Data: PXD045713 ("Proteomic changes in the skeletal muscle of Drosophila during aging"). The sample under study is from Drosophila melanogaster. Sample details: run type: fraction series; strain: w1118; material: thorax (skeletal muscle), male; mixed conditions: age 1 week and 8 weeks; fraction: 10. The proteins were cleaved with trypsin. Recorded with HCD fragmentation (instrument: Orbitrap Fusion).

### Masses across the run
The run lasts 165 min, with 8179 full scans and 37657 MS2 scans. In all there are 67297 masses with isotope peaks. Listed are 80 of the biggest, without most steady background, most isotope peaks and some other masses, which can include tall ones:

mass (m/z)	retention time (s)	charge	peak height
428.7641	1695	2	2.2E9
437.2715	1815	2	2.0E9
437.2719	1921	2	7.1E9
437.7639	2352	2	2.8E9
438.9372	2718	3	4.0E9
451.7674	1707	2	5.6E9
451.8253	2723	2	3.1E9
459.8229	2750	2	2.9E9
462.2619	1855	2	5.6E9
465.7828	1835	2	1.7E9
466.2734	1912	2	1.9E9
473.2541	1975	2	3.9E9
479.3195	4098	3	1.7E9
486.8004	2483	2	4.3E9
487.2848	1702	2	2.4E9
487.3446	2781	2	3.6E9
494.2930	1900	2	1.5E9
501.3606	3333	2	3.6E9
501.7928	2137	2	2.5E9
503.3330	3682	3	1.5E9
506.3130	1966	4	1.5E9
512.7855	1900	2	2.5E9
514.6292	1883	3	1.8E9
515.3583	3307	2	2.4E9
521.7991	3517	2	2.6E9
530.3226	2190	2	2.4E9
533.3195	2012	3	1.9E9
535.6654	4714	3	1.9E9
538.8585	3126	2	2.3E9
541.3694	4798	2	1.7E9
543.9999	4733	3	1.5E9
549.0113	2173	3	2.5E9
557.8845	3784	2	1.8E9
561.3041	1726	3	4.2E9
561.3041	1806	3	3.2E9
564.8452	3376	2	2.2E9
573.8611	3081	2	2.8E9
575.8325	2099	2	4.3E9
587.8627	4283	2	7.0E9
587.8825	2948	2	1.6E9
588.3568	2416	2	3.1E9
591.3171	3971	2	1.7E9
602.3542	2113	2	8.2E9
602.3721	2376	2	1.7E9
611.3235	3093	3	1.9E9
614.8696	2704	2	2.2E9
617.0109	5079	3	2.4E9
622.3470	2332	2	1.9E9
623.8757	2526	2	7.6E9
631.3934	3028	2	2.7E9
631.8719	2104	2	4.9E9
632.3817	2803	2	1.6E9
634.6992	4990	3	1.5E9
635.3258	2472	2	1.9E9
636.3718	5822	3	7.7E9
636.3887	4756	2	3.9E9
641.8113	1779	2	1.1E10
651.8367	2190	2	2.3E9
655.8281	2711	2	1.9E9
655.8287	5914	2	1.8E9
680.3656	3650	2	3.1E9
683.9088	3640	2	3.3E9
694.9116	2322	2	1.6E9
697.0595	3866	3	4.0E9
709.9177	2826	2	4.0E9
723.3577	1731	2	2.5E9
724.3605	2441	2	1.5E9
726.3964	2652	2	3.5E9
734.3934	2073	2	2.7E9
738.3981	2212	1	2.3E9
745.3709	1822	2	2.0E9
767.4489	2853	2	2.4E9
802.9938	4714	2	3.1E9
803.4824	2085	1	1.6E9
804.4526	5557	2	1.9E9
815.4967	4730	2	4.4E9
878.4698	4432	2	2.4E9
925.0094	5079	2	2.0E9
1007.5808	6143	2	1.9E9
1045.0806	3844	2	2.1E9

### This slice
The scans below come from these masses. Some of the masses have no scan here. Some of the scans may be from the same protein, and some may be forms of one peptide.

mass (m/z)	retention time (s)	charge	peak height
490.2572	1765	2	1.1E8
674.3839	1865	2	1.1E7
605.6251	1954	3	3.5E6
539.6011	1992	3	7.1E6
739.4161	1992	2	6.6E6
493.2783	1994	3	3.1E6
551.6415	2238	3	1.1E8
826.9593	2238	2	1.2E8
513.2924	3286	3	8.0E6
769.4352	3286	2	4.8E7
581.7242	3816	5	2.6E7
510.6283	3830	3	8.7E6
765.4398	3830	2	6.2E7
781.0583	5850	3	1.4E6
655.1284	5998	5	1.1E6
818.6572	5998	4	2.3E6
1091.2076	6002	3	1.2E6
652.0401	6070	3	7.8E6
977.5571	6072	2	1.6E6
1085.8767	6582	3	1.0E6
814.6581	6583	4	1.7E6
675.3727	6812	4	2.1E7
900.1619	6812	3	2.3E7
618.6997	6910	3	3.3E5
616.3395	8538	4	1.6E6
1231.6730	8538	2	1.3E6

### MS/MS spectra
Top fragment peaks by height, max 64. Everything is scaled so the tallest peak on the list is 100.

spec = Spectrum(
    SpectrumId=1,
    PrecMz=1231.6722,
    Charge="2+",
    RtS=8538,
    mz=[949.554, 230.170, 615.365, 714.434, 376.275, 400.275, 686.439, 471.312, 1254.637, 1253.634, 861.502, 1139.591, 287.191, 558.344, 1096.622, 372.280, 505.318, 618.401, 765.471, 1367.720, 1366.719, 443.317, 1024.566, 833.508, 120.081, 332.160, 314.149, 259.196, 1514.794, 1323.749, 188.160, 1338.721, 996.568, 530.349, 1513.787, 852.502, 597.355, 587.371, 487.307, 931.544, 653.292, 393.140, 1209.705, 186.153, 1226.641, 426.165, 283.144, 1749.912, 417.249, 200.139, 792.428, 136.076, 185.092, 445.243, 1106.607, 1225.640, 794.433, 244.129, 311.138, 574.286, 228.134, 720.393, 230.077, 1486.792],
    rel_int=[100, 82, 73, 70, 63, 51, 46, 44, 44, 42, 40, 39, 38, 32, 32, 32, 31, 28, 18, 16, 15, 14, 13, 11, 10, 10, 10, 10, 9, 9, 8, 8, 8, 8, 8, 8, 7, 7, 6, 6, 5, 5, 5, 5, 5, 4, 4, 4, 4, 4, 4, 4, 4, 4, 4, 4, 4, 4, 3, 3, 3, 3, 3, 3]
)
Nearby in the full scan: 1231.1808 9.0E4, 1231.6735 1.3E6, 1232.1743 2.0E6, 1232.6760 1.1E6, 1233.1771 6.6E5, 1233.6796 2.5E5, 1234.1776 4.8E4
Ions assigned: 120.08 -> Imm-F, 136.08 -> Imm-Y, 185.09 -> internal-PS, 200.14 -> internal-NI-CO, 228.13 -> internal-NI, 230.08 -> internal-DN, 230.17 -> tag ion, 244.13 -> internal-SGV, 259.20 -> a1, 283.14 -> internal-FY-CO, 287.19 -> b1, 311.14 -> internal-FY, 314.15 -> internal-FPS-H2O, 332.16 -> internal-FPS, 372.28 -> a2, 376.28 -> y1, 393.14 -> internal-YDN, 400.28 -> b2, 426.17 -> internal-FYD, 443.32 -> a3, 445.24 -> internal-IFPS, 471.31 -> b3, 487.31 -> y2-H2O, 505.32 -> y2, 530.35 -> a4, 558.34 -> b4, 574.29 -> internal-PSFLE, 587.37 -> a5, 597.36 -> b5-H2O, 615.37 -> b5, 618.40 -> y3, 686.44 -> a6, 714.43 -> b6, 765.47 -> y4, 833.51 -> a7, 852.50 -> y5, 861.50 -> b7, 931.54 -> y6-H2O, 949.55 -> y6, 996.57 -> a8, 1024.57 -> b8, 1096.62 -> y7, 1139.59 -> b9, 1209.71 -> y8, 1225.64 -> a10, 1226.64 -> a10 M+1, 1253.63 -> b10, 1254.64 -> b10 M+1, 1323.75 -> y9, 1338.72 -> a11, 1366.72 -> b11, 1367.72 -> b11 M+1, 1513.79 -> b12, 1514.79 -> b12 M+1
Match: (tmt)-GLASGVFYDNIFPSFLEK(tmt) - 99%

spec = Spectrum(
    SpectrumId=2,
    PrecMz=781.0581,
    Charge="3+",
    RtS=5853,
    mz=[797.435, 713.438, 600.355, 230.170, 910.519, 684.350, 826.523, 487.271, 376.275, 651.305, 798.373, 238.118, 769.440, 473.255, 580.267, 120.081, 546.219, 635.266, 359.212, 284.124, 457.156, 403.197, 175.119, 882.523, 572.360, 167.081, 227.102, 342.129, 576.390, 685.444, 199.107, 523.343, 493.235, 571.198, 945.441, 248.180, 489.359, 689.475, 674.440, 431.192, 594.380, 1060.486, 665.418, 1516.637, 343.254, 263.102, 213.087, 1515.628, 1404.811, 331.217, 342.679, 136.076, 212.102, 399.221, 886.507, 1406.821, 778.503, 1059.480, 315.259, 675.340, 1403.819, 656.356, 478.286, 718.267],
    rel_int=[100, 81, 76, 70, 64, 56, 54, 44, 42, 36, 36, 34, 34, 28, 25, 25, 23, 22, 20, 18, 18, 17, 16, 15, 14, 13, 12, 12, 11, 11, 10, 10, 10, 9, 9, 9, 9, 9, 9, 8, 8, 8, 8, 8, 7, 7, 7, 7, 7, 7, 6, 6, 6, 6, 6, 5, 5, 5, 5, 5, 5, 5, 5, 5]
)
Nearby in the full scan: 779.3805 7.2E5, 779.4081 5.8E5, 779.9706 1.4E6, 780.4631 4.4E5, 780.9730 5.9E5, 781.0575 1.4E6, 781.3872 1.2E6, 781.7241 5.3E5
Ions assigned: 120.08 -> Imm-F, 175.12 -> y1, 230.17 -> tag ion, 238.12 -> y5-H2O++, 331.22 -> a1, 342.13 -> internal-PED, 359.21 -> b1, 457.16 -> internal-PEDD, 487.27 -> b2, 493.24 -> y5, 571.20 -> internal-PEDDN, 572.36 -> a3, 580.27 -> y6, 600.36 -> b3, 651.31 -> y7, 685.44 -> a4, 713.44 -> b4, 718.27 -> internal-PEDDNF, 798.37 -> y8, 826.52 -> b5, 945.44 -> y9, 1059.48 -> y10, 1515.63 -> y14, 1516.64 -> y14 M+1
Match: (tmt)-EQLILPEDDNFFASGSSSR - 99%

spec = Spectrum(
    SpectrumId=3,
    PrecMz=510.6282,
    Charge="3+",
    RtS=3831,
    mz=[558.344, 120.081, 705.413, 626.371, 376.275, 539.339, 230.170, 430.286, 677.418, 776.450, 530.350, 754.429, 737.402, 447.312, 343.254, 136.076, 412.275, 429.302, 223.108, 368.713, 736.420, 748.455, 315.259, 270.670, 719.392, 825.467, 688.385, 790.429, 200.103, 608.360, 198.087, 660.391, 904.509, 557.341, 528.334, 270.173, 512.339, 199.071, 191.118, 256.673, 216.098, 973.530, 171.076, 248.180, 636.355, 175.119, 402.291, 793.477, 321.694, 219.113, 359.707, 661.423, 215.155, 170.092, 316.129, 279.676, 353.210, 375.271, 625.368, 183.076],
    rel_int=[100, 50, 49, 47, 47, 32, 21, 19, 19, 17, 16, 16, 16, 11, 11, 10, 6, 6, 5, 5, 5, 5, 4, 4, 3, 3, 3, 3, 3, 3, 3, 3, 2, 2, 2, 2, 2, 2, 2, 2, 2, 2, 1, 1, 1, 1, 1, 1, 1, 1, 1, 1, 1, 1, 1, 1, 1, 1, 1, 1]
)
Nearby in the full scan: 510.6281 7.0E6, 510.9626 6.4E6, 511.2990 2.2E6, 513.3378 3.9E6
Ions assigned: 120.08 -> Imm-F, 136.08 -> Imm-Y, 191.12 -> internal-FA-CO, 198.09 -> internal-SQ-H2O, 200.10 -> internal-AQ, 216.10 -> internal-SQ, 219.11 -> internal-FA, 230.17 -> tag ion, 270.17 -> y2++, 315.26 -> a1, 343.25 -> b1, 368.71 -> y4-H2O++, 376.28 -> y1, 402.29 -> a2, 412.28 -> b2-H2O, 430.29 -> b2, 530.35 -> a3, 539.34 -> y2, 558.34 -> b3, 608.36 -> y3-H2O, 626.37 -> y3, 677.42 -> a4, 688.39 -> b4-NH3, 705.41 -> b4, 736.42 -> y4-H2O, 737.40 -> y4-NH3, 748.46 -> a5, 754.43 -> y4, 776.45 -> b5, 825.47 -> y5, 904.51 -> b6, 973.53 -> b7-H2O
Match: (tmt)-LSQFAQSYK(tmt) - 99%

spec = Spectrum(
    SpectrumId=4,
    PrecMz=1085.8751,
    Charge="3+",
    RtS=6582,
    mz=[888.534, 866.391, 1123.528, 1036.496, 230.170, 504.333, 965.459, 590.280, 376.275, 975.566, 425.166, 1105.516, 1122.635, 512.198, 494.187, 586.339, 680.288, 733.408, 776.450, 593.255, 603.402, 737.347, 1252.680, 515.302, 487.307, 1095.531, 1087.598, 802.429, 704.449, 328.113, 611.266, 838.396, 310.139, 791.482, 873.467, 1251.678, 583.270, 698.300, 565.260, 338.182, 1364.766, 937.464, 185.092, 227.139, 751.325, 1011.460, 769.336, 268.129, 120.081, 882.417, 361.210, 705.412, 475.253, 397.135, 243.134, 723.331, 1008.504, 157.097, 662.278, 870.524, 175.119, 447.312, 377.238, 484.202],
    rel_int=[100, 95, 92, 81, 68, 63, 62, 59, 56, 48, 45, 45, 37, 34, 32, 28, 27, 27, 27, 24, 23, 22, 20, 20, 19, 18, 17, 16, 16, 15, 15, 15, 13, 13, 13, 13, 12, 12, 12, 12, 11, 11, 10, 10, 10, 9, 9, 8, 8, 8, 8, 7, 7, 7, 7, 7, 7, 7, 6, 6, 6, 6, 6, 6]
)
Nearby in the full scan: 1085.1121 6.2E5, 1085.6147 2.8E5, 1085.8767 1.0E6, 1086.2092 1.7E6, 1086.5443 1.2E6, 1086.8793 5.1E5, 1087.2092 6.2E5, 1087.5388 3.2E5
Ions assigned: 120.08 -> Imm-F, 157.10 -> internal-SP-CO, 185.09 -> internal-SP, 230.17 -> tag ion, 243.13 -> internal-LE, 310.14 -> internal-PPD, 328.11 -> internal-PDD, 361.21 -> b1, 376.28 -> y1, 425.17 -> internal-PPDD, 475.25 -> b2, 487.31 -> y2-NH3, 504.33 -> y2, 512.20 -> internal-PPDDS, 590.28 -> b3, 603.40 -> y3, 611.27 -> internal-PPDDSV, 704.45 -> y4, 737.35 -> b4, 791.48 -> y5, 838.40 -> a5, 866.39 -> b5, 870.52 -> y6-H2O, 888.53 -> y6, 937.46 -> a6, 965.46 -> b6, 975.57 -> y7, 1008.50 -> a7, 1036.50 -> b7, 1095.53 -> a8, 1105.52 -> b8-H2O, 1122.64 -> y8, 1123.53 -> b8, 1251.68 -> y9, 1364.77 -> y10
Match: (tmt)-MNDFEVASPPDDSVSALEFSPSTVQK(tmt) - 99%

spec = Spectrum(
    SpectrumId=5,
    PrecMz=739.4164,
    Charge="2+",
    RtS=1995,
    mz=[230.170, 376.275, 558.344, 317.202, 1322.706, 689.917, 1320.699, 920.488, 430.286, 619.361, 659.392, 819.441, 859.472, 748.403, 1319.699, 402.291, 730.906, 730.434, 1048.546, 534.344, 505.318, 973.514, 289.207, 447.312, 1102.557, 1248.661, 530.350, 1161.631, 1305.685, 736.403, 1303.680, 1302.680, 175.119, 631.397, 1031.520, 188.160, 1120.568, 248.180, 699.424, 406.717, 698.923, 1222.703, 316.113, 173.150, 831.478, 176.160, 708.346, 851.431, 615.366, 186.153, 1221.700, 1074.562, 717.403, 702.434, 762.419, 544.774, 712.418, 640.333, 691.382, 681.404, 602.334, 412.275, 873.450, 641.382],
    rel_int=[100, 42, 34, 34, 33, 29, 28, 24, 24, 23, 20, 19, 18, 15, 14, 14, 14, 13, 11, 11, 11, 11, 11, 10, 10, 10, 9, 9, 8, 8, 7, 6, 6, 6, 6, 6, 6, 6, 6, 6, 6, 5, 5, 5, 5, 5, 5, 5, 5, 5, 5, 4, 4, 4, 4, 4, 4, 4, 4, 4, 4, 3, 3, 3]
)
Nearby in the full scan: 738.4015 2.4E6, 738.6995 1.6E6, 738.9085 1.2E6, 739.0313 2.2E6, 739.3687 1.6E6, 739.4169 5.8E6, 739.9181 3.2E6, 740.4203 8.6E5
Ions assigned: 230.17 -> tag ion, 289.21 -> a1, 317.20 -> b1, 376.28 -> y1, 402.29 -> a2, 412.28 -> b2-H2O, 430.29 -> b2, 505.32 -> y2, 530.35 -> a3, 558.34 -> b3, 602.33 -> y3-NH3, 619.36 -> y3, 631.40 -> a4, 641.38 -> b4-H2O, 659.39 -> b4, 702.43 -> a5, 712.42 -> b5-H2O, 730.43 -> b5, 730.91 -> parent-NH3++, 748.40 -> y4, 819.44 -> y5, 831.48 -> a6, 859.47 -> b6, 920.49 -> y6, 973.51 -> b7, 1031.52 -> y7-NH3, 1048.55 -> y7, 1074.56 -> a8, 1102.56 -> b8, 1161.63 -> y8
Match: (tmt)-SLQTAENEK(tmt) - 99%

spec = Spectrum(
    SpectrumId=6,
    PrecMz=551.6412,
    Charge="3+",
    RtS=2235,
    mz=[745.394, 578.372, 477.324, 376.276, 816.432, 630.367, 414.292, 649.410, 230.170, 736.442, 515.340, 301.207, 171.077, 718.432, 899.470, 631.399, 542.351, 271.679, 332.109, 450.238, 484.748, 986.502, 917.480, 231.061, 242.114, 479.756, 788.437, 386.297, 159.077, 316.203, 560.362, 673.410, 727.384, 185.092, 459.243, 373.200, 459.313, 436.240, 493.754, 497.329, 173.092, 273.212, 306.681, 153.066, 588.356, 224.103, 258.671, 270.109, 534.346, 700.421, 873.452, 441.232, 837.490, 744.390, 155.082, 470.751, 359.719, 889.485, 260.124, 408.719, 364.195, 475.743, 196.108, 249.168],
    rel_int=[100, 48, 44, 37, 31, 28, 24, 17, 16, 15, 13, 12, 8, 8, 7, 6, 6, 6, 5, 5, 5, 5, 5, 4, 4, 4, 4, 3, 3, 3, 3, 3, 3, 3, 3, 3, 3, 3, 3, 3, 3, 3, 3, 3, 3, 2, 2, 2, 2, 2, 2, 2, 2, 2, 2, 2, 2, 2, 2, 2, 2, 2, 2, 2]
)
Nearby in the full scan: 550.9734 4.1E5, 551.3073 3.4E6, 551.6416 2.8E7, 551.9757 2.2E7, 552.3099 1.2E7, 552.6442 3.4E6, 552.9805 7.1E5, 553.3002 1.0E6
Ions assigned: 155.08 -> internal-AT-H2O, 159.08 -> internal-SA, 173.09 -> internal-AT, 230.17 -> tag ion, 231.06 -> internal-DD, 242.11 -> internal-ATS-H2O, 260.12 -> internal-ATS, 273.21 -> a1, 301.21 -> b1, 316.20 -> y4-H2O++, 332.11 -> internal-TDD, 359.72 -> y5-H2O++, 376.28 -> y1, 386.30 -> a2, 414.29 -> b2, 459.31 -> y2-H2O, 477.32 -> y2, 497.33 -> b3-H2O, 515.34 -> b3, 560.36 -> y3-H2O, 578.37 -> y3, 630.37 -> b4, 631.40 -> y4-H2O, 649.41 -> y4, 718.43 -> y5-H2O, 727.38 -> b5-H2O, 736.44 -> y5, 745.39 -> b5, 788.44 -> a6, 816.43 -> b6, 837.49 -> y6, 889.49 -> a7, 899.47 -> b7-H2O, 917.48 -> b7, 986.50 -> b8-H2O
Match: (tmt)-AITDDATSATTK(tmt) - 99%

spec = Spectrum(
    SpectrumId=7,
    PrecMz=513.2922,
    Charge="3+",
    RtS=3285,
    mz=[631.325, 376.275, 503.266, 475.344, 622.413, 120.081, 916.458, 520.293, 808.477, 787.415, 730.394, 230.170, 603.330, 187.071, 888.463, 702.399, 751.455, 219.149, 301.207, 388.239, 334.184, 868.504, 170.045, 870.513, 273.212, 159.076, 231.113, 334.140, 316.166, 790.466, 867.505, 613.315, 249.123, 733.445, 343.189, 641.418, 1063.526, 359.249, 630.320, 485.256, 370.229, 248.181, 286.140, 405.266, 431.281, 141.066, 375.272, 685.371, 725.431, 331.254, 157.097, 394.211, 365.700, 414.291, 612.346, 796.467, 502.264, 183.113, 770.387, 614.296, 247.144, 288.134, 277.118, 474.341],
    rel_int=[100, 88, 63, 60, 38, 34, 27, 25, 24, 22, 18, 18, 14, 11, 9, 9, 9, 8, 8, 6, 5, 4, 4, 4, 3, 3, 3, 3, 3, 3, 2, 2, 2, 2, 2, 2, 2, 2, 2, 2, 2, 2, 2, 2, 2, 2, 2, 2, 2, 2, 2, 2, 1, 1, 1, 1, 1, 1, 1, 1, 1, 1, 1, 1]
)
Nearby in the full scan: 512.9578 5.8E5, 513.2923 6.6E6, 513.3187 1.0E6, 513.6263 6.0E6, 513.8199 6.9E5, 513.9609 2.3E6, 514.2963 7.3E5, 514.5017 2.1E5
Ions assigned: 120.08 -> Imm-F, 157.10 -> internal-VG, 159.08 -> internal-GE-CO, 187.07 -> internal-GE, 219.15 -> internal-FV-CO, 230.17 -> tag ion, 247.14 -> internal-FV, 249.12 -> internal-EF-CO, 273.21 -> a1, 277.12 -> internal-EF, 286.14 -> internal-VGE, 301.21 -> b1, 334.14 -> internal-GEF, 359.25 -> y1-NH3, 370.23 -> b2-H2O, 376.28 -> y1, 388.24 -> b2, 475.34 -> y2, 485.26 -> b3-H2O, 503.27 -> b3, 603.33 -> a4, 613.32 -> b4-H2O, 614.30 -> b4-NH3, 622.41 -> y3, 631.33 -> b4, 702.40 -> a5, 730.39 -> b5, 733.45 -> y4-H2O, 751.46 -> y4, 770.39 -> b6-NH3, 787.42 -> b6, 790.47 -> y5-H2O, 808.48 -> y5, 888.46 -> a7, 916.46 -> b7, 1063.53 -> b8
Match: (tmt)-ASDQVGEFVK(tmt) - 99%

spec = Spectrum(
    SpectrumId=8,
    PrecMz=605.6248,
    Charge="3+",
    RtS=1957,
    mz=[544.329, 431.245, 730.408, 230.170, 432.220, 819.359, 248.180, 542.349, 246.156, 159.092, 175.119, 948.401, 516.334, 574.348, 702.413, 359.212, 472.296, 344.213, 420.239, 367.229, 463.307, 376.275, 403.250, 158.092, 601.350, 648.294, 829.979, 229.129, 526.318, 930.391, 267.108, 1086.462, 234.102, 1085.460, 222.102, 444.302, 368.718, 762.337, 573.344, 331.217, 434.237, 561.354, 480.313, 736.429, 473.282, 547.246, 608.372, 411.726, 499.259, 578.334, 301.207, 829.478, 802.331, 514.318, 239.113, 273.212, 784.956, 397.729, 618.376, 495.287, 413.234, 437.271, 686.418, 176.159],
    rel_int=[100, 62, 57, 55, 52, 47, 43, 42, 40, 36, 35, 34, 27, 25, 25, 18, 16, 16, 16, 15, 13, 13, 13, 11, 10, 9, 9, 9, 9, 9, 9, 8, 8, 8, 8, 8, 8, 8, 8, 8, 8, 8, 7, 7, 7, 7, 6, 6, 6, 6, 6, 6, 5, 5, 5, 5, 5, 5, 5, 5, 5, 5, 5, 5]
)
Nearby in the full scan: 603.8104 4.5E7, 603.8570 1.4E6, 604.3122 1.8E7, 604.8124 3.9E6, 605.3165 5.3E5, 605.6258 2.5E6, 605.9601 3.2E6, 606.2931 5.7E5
Ions assigned: 158.09 -> y1-NH3, 159.09 -> Imm-W, 175.12 -> y1, 229.13 -> y2-NH3, 230.17 -> tag ion, 239.11 -> internal-HE-CO, 246.16 -> y2, 267.11 -> internal-HE, 344.21 -> b1, 403.25 -> a2, 413.23 -> b2-H2O, 431.25 -> b2, 432.22 -> y4, 434.24 -> b5++, 516.33 -> a3, 526.32 -> b3-H2O, 544.33 -> b3, 547.25 -> y5, 648.29 -> y6, 702.41 -> a4, 730.41 -> b4, 762.34 -> y7, 802.33 -> y8-NH3, 819.36 -> y8, 930.39 -> y9-H2O, 948.40 -> y9, 1085.46 -> y10, 1086.46 -> y10 M+1
Match: (tmt)-NSLWHEGNTDGEAR - 99%

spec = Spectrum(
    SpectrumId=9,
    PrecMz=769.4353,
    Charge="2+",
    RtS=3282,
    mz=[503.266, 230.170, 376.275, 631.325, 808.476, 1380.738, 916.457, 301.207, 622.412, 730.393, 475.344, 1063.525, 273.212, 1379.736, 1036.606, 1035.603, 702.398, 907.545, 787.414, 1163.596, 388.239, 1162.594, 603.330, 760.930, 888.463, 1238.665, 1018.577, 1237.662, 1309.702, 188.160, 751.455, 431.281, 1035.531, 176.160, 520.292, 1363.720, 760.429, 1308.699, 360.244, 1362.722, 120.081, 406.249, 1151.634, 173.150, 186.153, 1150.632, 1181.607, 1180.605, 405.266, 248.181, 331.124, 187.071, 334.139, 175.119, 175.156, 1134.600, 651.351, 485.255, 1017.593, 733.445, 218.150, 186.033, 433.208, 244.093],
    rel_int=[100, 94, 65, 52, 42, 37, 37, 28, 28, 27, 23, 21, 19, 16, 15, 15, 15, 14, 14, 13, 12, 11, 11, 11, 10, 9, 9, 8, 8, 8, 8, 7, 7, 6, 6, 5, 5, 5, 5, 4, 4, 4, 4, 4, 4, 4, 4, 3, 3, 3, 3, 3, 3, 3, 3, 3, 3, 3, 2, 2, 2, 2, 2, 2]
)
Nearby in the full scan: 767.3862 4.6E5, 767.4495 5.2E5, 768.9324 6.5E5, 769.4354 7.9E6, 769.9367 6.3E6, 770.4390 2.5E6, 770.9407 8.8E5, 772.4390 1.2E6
The same neutral mass as scan 7, in a different charge state and at about the same time. Shared peaks include scan 7's b6, b7, b8, y1, y2, y3, y4 and y5.
Ions assigned: 120.08 -> Imm-F, 187.07 -> internal-GE, 230.17 -> tag ion, 244.09 -> internal-DQ, 273.21 -> a1, 301.21 -> b1, 331.12 -> internal-SDQ, 334.14 -> internal-GEF, 360.24 -> a2, 376.28 -> y1, 388.24 -> b2, 433.21 -> internal-VGEF, 475.34 -> y2, 485.26 -> b3-H2O, 503.27 -> b3, 603.33 -> a4, 622.41 -> y3, 631.33 -> b4, 702.40 -> a5, 730.39 -> b5, 733.45 -> y4-H2O, 751.46 -> y4, 760.43 -> parent-H2O++, 787.41 -> b6, 808.48 -> y5, 888.46 -> a7, 907.55 -> y6, 916.46 -> b7, 1017.59 -> y7-H2O, 1018.58 -> y7-NH3, 1035.53 -> a8, 1035.60 -> y7, 1036.61 -> y7 M+1, 1063.53 -> b8, 1134.60 -> a9, 1150.63 -> y8, 1151.63 -> y8 M+1, 1162.59 -> b9, 1163.60 -> b9 M+1, 1237.66 -> y9, 1238.67 -> y9 M+1
Match: (tmt)-ASDQVGEFVK(tmt) - 99%

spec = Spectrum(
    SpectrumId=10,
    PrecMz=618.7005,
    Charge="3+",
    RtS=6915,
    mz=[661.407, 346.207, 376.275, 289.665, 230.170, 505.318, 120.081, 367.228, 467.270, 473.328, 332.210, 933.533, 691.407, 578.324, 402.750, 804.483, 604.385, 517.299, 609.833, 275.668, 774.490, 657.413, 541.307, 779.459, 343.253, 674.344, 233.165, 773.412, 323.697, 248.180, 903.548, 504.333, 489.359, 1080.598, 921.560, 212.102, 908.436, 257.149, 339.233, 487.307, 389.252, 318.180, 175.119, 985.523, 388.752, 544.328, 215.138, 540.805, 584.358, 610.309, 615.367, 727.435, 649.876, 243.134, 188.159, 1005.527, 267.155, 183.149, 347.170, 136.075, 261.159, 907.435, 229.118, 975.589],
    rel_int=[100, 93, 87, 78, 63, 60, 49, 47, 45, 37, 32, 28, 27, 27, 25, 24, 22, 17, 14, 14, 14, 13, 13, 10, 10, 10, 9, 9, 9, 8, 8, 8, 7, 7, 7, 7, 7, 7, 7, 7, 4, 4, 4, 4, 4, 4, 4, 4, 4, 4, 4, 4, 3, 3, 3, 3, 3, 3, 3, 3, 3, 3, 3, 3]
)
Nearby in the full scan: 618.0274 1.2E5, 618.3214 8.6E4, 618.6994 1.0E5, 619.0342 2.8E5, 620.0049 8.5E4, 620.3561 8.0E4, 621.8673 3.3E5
Ions assigned: 120.08 -> Imm-F, 212.10 -> internal-PN, 215.14 -> internal-LE-CO, 229.12 -> internal-VE, 230.17 -> tag ion, 233.17 -> internal-FL-CO, 243.13 -> internal-LE, 261.16 -> internal-FL, 289.67 -> b3++, 318.18 -> internal-FLG, 339.23 -> a1, 346.21 -> b4++, 367.23 -> b1, 376.28 -> y1, 402.75 -> b5++, 467.27 -> b6++, 487.31 -> y2-H2O, 505.32 -> y2, 540.81 -> b7++, 578.32 -> b3, 604.39 -> y3, 661.41 -> y4, 691.41 -> b4, 774.49 -> y5, 903.55 -> y6-H2O, 921.56 -> y6, 933.53 -> b6, 1080.60 -> b7
Match: (tmt)-HPNILEFLGVEK(tmt) - 99%

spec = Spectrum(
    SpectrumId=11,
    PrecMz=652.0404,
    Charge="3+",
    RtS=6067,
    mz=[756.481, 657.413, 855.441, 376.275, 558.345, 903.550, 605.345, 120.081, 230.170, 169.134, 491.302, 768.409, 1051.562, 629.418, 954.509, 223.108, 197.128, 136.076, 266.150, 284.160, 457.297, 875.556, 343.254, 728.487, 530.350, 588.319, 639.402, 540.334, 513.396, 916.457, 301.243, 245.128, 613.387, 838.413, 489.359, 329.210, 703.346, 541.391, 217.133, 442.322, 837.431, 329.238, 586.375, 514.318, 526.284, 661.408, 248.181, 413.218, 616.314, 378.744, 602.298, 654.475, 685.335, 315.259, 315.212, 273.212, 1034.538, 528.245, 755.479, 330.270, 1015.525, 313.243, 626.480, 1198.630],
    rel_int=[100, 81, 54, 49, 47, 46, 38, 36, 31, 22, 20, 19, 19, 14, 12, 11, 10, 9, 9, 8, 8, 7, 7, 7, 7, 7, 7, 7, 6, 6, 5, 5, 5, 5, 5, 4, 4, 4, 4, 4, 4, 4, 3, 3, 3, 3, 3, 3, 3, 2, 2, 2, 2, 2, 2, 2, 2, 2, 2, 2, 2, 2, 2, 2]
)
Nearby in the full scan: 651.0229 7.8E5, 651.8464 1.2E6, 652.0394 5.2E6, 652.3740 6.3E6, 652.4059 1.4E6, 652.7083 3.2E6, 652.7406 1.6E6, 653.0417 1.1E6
Ions assigned: 120.08 -> Imm-F, 136.08 -> Imm-Y, 169.13 -> internal-PV-CO, 197.13 -> internal-PV, 217.13 -> internal-FP-CO, 230.17 -> tag ion, 245.13 -> internal-FP, 266.15 -> internal-PVS-H2O, 284.16 -> internal-PVS, 315.26 -> a1, 343.25 -> b1, 376.28 -> y1, 457.30 -> b2, 491.30 -> y2, 526.28 -> y7++, 530.35 -> a3, 540.33 -> b3-H2O, 558.35 -> b3, 588.32 -> y3-NH3, 605.35 -> y3, 629.42 -> a4, 639.40 -> b4-H2O, 657.41 -> b4, 728.49 -> a5, 756.48 -> b5, 768.41 -> y4, 837.43 -> y5-H2O, 838.41 -> y5-NH3, 855.44 -> y5, 875.56 -> a6, 903.55 -> b6, 954.51 -> y6, 1034.54 -> y7-NH3, 1051.56 -> y7, 1198.63 -> y8
Match: (tmt)-LNTVVFPVSYNDK(tmt) - 99%

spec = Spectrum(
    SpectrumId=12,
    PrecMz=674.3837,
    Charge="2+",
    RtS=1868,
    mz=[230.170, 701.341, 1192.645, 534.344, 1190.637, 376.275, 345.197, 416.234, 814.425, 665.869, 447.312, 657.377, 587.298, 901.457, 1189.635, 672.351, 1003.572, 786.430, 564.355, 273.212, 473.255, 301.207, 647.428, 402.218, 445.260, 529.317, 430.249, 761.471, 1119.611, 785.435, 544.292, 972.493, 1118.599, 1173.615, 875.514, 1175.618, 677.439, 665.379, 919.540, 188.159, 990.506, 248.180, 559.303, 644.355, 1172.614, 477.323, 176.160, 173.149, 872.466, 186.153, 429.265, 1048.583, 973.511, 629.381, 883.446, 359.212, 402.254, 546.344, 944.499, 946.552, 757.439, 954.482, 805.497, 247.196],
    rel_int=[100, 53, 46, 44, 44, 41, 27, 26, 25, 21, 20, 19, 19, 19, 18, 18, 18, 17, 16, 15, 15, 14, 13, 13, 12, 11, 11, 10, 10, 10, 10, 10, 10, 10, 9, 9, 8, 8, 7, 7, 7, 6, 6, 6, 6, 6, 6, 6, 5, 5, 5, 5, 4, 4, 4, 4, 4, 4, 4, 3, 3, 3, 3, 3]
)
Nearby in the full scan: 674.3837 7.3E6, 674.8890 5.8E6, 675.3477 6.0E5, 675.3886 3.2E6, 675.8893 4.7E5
Ions assigned: 230.17 -> tag ion, 345.20 -> b1, 376.28 -> y1, 402.22 -> b2, 445.26 -> a3, 447.31 -> y2, 473.26 -> b3, 534.34 -> y3, 559.30 -> a4, 587.30 -> b4, 647.43 -> y4, 665.38 -> parent-H2O++, 665.87 -> parent-NH3++, 701.34 -> b5, 761.47 -> y5, 786.43 -> a6, 814.43 -> b6, 875.51 -> y6, 883.45 -> b7-H2O, 901.46 -> b7, 944.50 -> a8, 946.55 -> y7, 954.48 -> b8-H2O, 972.49 -> b8, 1003.57 -> y8
Match: (tmt)-DGANNISAK(tmt) - 99%
Likely interfering peptide: (tmt)-AENQISTK(tmt) [z=2] - 430.25 -> b2, 477.32 -> y2, 544.29 -> b3, 564.36 -> y3, 672.35 -> b4, 677.44 -> y4, 785.44 -> b5, 805.50 -> y5, 872.47 -> b6, 919.54 -> y6, 973.51 -> b7, 1048.58 -> y7

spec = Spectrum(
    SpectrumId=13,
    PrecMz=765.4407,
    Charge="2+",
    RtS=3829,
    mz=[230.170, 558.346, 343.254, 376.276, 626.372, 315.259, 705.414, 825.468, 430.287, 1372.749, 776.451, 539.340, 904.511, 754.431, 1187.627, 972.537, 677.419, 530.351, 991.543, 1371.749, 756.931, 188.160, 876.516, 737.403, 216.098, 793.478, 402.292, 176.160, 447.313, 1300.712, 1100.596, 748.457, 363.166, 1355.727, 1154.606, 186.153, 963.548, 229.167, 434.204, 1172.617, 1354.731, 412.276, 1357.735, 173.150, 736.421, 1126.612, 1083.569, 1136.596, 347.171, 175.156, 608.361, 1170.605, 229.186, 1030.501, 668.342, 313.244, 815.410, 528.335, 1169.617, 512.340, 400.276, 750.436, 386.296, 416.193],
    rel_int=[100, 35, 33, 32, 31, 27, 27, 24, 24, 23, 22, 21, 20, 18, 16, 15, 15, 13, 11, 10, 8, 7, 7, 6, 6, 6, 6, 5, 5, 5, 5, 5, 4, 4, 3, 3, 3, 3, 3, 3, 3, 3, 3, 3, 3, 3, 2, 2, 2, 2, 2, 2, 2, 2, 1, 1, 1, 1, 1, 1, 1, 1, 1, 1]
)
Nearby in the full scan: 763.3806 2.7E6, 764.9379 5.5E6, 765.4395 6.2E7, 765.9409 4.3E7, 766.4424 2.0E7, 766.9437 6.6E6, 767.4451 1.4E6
The same neutral mass as scan 3, in a different charge state and at about the same time. The peaks in common include scan 3's b4, b5, b6, y1, y2, y3, y4 and y5.
Ions assigned: 216.10 -> internal-SQ, 230.17 -> tag ion, 315.26 -> a1, 343.25 -> b1, 347.17 -> internal-QFA, 363.17 -> internal-SQF, 376.28 -> y1, 402.29 -> a2, 412.28 -> b2-H2O, 430.29 -> b2, 434.20 -> internal-SQFA, 530.35 -> a3, 539.34 -> y2, 558.35 -> b3, 608.36 -> y3-H2O, 626.37 -> y3, 677.42 -> a4, 705.41 -> b4, 736.42 -> y4-H2O, 737.40 -> y4-NH3, 748.46 -> a5, 754.43 -> y4, 756.93 -> parent-NH3++, 776.45 -> b5, 825.47 -> y5, 876.52 -> a6, 904.51 -> b6, 963.55 -> a7, 972.54 -> y6, 991.54 -> b7, 1083.57 -> y7-NH3, 1100.60 -> y7, 1126.61 -> a8, 1136.60 -> b8-H2O, 1154.61 -> b8, 1169.62 -> y8-H2O, 1170.61 -> y8-NH3, 1187.63 -> y8
Match: (tmt)-LSQFAQSYK(tmt) - 99%

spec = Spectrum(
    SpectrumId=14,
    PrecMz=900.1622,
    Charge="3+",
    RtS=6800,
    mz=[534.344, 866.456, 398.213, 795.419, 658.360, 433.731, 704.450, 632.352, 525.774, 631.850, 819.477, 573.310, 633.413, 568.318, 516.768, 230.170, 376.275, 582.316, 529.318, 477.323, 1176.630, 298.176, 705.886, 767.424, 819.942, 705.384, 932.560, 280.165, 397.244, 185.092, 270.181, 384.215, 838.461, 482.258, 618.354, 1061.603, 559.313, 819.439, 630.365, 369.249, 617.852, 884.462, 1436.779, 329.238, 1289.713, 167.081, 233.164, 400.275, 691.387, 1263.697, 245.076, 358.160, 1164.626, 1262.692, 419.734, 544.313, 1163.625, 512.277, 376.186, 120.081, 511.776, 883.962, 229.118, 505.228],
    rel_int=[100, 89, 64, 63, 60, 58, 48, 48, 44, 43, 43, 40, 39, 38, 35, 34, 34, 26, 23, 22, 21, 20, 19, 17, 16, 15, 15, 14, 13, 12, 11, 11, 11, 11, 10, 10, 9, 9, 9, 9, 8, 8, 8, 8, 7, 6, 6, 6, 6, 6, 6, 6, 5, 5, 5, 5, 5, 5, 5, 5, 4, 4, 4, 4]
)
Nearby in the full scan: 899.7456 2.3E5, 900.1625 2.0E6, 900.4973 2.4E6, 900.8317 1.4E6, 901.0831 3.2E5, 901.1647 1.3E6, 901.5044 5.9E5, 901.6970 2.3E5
Ions assigned: 120.08 -> Imm-F, 167.08 -> internal-PS-H2O, 185.09 -> internal-PS, 229.12 -> internal-ID, 230.17 -> tag ion, 245.08 -> internal-DE, 280.17 -> internal-PSI-H2O, 298.18 -> internal-PSI, 329.24 -> b1, 358.16 -> internal-IDE, 376.19 -> internal-FID, 376.28 -> y1, 397.24 -> internal-PSIV, 398.21 -> b5++, 400.28 -> b2, 433.73 -> b6++, 477.32 -> y2, 482.26 -> b7++, 505.23 -> internal-FIDE, 516.77 -> b8-H2O++, 525.77 -> b8++, 529.32 -> b3, 534.34 -> y3, 544.31 -> internal-PSIVF, 573.31 -> b9-H2O++, 582.32 -> b9++, 630.37 -> a4, 631.85 -> b10++, 632.35 -> b10++ M+1, 633.41 -> y4, 658.36 -> b4, 704.45 -> y5, 705.38 -> b11++, 705.89 -> b11++ M+1, 767.42 -> a5, 795.42 -> b5, 819.44 -> b13++, 819.48 -> y6, 819.94 -> b13++ M+1, 838.46 -> a6, 866.46 -> b6, 883.96 -> b14++, 884.46 -> b14++ M+1, 932.56 -> y7, 1061.60 -> y8, 1163.63 -> b9, 1164.63 -> b9 M+1, 1176.63 -> y9, 1262.69 -> b10, 1263.70 -> b10 M+1, 1289.71 -> y10, 1436.78 -> y11
Match: (tmt)-VAEEHAPSIVFIDEIDAVGTK(tmt) - 99%

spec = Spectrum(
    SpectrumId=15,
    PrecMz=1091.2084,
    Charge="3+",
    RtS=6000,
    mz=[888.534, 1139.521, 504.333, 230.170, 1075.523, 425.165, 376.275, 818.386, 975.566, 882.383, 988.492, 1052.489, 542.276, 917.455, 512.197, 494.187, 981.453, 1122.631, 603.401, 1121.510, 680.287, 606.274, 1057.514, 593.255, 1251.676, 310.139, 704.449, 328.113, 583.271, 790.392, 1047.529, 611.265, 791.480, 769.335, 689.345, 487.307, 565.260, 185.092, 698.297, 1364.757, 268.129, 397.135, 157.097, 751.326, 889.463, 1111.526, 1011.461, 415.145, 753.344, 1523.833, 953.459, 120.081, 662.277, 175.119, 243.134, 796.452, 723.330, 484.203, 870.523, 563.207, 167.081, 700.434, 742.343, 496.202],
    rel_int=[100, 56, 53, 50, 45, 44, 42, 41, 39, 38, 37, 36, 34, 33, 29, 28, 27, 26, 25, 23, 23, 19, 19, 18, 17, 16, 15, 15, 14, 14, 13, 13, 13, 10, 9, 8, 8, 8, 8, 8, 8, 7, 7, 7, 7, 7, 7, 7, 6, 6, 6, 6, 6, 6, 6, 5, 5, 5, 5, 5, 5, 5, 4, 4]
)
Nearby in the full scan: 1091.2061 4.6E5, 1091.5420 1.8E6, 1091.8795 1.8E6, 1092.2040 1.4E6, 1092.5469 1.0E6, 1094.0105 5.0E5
Relative to scan 4, the neutral mass is about 16.00 Da heavier. Recurring here: scan 4's y3, y4, y5, y6, y7, y8, y9 and y10. Moved by the same mass: that scan's b3 to 606.27, b4 to 753.34, b5 to 882.38, b6 to 981.45, b7 to 1052.49.
Ions assigned: 120.08 -> Imm-F, 157.10 -> internal-SP-CO, 167.08 -> internal-SP-H2O, 185.09 -> internal-SP, 230.17 -> tag ion, 243.13 -> internal-LE, 310.14 -> internal-PPD, 328.11 -> internal-PDD, 376.28 -> y1, 415.15 -> internal-PDDS, 425.17 -> internal-PPDD, 487.31 -> y2-NH3, 504.33 -> y2, 512.20 -> internal-PPDDS, 542.28 -> b3-CH4SO, 603.40 -> y3, 606.27 -> b3, 611.27 -> internal-PPDDSV, 689.35 -> b4-CH4SO, 704.45 -> y4, 753.34 -> b4, 791.48 -> y5, 818.39 -> b5-CH4SO, 870.52 -> y6-H2O, 882.38 -> b5, 888.53 -> y6, 917.46 -> b6-CH4SO, 953.46 -> a6, 975.57 -> y7, 981.45 -> b6, 988.49 -> b7-CH4SO, 1052.49 -> b7, 1075.52 -> b8-CH4SO, 1111.53 -> a8, 1121.51 -> b8-H2O, 1122.63 -> y8, 1139.52 -> b8, 1251.68 -> y9, 1364.76 -> y10
Match: (tmt)-M(ox)NDFEVASPPDDSVSALEFSPSTVQK(tmt) - 99%

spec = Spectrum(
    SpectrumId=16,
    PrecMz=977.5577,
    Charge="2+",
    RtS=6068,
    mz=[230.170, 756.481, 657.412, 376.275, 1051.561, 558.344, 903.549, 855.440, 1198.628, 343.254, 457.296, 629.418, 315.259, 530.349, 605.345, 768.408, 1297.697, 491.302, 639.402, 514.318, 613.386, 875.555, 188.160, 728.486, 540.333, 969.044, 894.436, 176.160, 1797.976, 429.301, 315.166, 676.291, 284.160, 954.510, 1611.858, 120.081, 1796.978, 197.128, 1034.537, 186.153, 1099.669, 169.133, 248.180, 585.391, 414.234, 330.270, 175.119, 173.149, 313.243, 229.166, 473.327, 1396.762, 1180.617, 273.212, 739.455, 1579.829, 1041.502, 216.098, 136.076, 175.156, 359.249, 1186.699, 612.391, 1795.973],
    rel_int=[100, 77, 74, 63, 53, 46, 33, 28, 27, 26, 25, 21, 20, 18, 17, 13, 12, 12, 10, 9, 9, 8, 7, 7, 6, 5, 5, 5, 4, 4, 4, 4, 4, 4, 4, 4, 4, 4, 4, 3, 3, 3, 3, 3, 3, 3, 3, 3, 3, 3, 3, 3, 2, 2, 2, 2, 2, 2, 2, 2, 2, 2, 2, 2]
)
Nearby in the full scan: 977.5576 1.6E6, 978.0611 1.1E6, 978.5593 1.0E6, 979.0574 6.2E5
Same neutral mass as scan 11, at another charge and at about the same time. Shared peaks include that scan's y1, y2, y3, y4, y5, y6, y7 and y8.
Ions assigned: 120.08 -> Imm-F, 136.08 -> Imm-Y, 169.13 -> internal-PV-CO, 197.13 -> internal-PV, 216.10 -> internal-NT, 230.17 -> tag ion, 284.16 -> internal-PVS, 315.17 -> internal-NTV, 315.26 -> a1, 343.25 -> b1, 359.25 -> y1-NH3, 376.28 -> y1, 414.23 -> internal-NTVV, 429.30 -> a2, 457.30 -> b2, 491.30 -> y2, 530.35 -> a3, 540.33 -> b3-H2O, 558.34 -> b3, 605.35 -> y3, 629.42 -> a4, 639.40 -> b4-H2O, 657.41 -> b4, 676.29 -> internal-PVSYND, 728.49 -> a5, 739.46 -> b5-NH3, 756.48 -> b5, 768.41 -> y4, 855.44 -> y5, 875.56 -> a6, 903.55 -> b6, 954.51 -> y6, 969.04 -> parent-NH3++, 1034.54 -> y7-NH3, 1051.56 -> y7, 1099.67 -> b8, 1180.62 -> y8-H2O, 1186.70 -> b9, 1198.63 -> y8, 1297.70 -> y9, 1396.76 -> y10, 1611.86 -> y12
Match: (tmt)-LNTVVFPVSYNDK(tmt) - 99%

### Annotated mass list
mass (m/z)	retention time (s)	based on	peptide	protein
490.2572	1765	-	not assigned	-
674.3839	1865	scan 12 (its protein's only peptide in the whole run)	(tmt)-DGANNISAK(tmt)	gfzf (rests on one peptide)
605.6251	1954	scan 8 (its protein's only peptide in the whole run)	(tmt)-NSLWHEGNTDGEAR	Tsp (rests on one peptide)
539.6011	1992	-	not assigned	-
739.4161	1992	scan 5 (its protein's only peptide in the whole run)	(tmt)-SLQTAENEK(tmt)	Root (rests on one peptide)
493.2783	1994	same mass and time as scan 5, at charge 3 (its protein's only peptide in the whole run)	(tmt)-SLQTAENEK(tmt)	Root (rests on one peptide)
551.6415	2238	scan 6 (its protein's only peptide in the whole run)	(tmt)-AITDDATSATTK(tmt)	tmod-RC (rests on one peptide)
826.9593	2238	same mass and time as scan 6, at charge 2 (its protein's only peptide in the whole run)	(tmt)-AITDDATSATTK(tmt)	tmod-RC (rests on one peptide)
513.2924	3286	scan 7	(tmt)-ASDQVGEFVK(tmt)	Adsl
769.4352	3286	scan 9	(tmt)-ASDQVGEFVK(tmt)	Adsl
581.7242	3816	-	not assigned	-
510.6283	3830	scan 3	(tmt)-LSQFAQSYK(tmt)	Adsl
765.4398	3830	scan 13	(tmt)-LSQFAQSYK(tmt)	Adsl
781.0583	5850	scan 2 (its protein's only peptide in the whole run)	(tmt)-EQLILPEDDNFFASGSSSR	UBX domain-containing protein 7 (C8VV52) (rests on one peptide)
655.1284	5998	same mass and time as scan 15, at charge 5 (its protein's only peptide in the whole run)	(tmt)-M(ox)NDFEVASPPDDSVSALEFSPSTVQK(tmt)	Rae1 (rests on one peptide)
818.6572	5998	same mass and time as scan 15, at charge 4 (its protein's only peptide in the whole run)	(tmt)-M(ox)NDFEVASPPDDSVSALEFSPSTVQK(tmt)	Rae1 (rests on one peptide)
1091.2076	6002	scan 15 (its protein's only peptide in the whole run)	(tmt)-M(ox)NDFEVASPPDDSVSALEFSPSTVQK(tmt)	Rae1 (rests on one peptide)
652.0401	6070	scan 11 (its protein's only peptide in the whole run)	(tmt)-LNTVVFPVSYNDK(tmt)	san (rests on one peptide)
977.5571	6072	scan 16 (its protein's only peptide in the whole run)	(tmt)-LNTVVFPVSYNDK(tmt)	san (rests on one peptide)
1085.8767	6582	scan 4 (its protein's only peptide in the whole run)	(tmt)-MNDFEVASPPDDSVSALEFSPSTVQK(tmt)	Rae1 (rests on one peptide)
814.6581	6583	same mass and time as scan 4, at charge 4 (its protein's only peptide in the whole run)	(tmt)-MNDFEVASPPDDSVSALEFSPSTVQK(tmt)	Rae1 (rests on one peptide)
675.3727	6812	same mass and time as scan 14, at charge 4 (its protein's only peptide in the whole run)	(tmt)-VAEEHAPSIVFIDEIDAVGTK(tmt)	Rpt2 (rests on one peptide)
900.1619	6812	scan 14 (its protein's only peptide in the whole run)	(tmt)-VAEEHAPSIVFIDEIDAVGTK(tmt)	Rpt2 (rests on one peptide)
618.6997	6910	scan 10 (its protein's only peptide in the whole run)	(tmt)-HPNILEFLGVEK(tmt)	put (rests on one peptide)
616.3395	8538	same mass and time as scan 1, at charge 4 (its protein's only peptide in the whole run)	(tmt)-GLASGVFYDNIFPSFLEK(tmt)	kcc (rests on one peptide)
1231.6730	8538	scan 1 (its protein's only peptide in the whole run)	(tmt)-GLASGVFYDNIFPSFLEK(tmt)	kcc (rests on one peptide)

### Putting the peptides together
- Scans 3, 7, 9 and 13: 2 peptides of Adenylosuccinate lyase (Adsl, Q95SP9). These scans cover residues 137-145 and 448-457 of its 481 residues.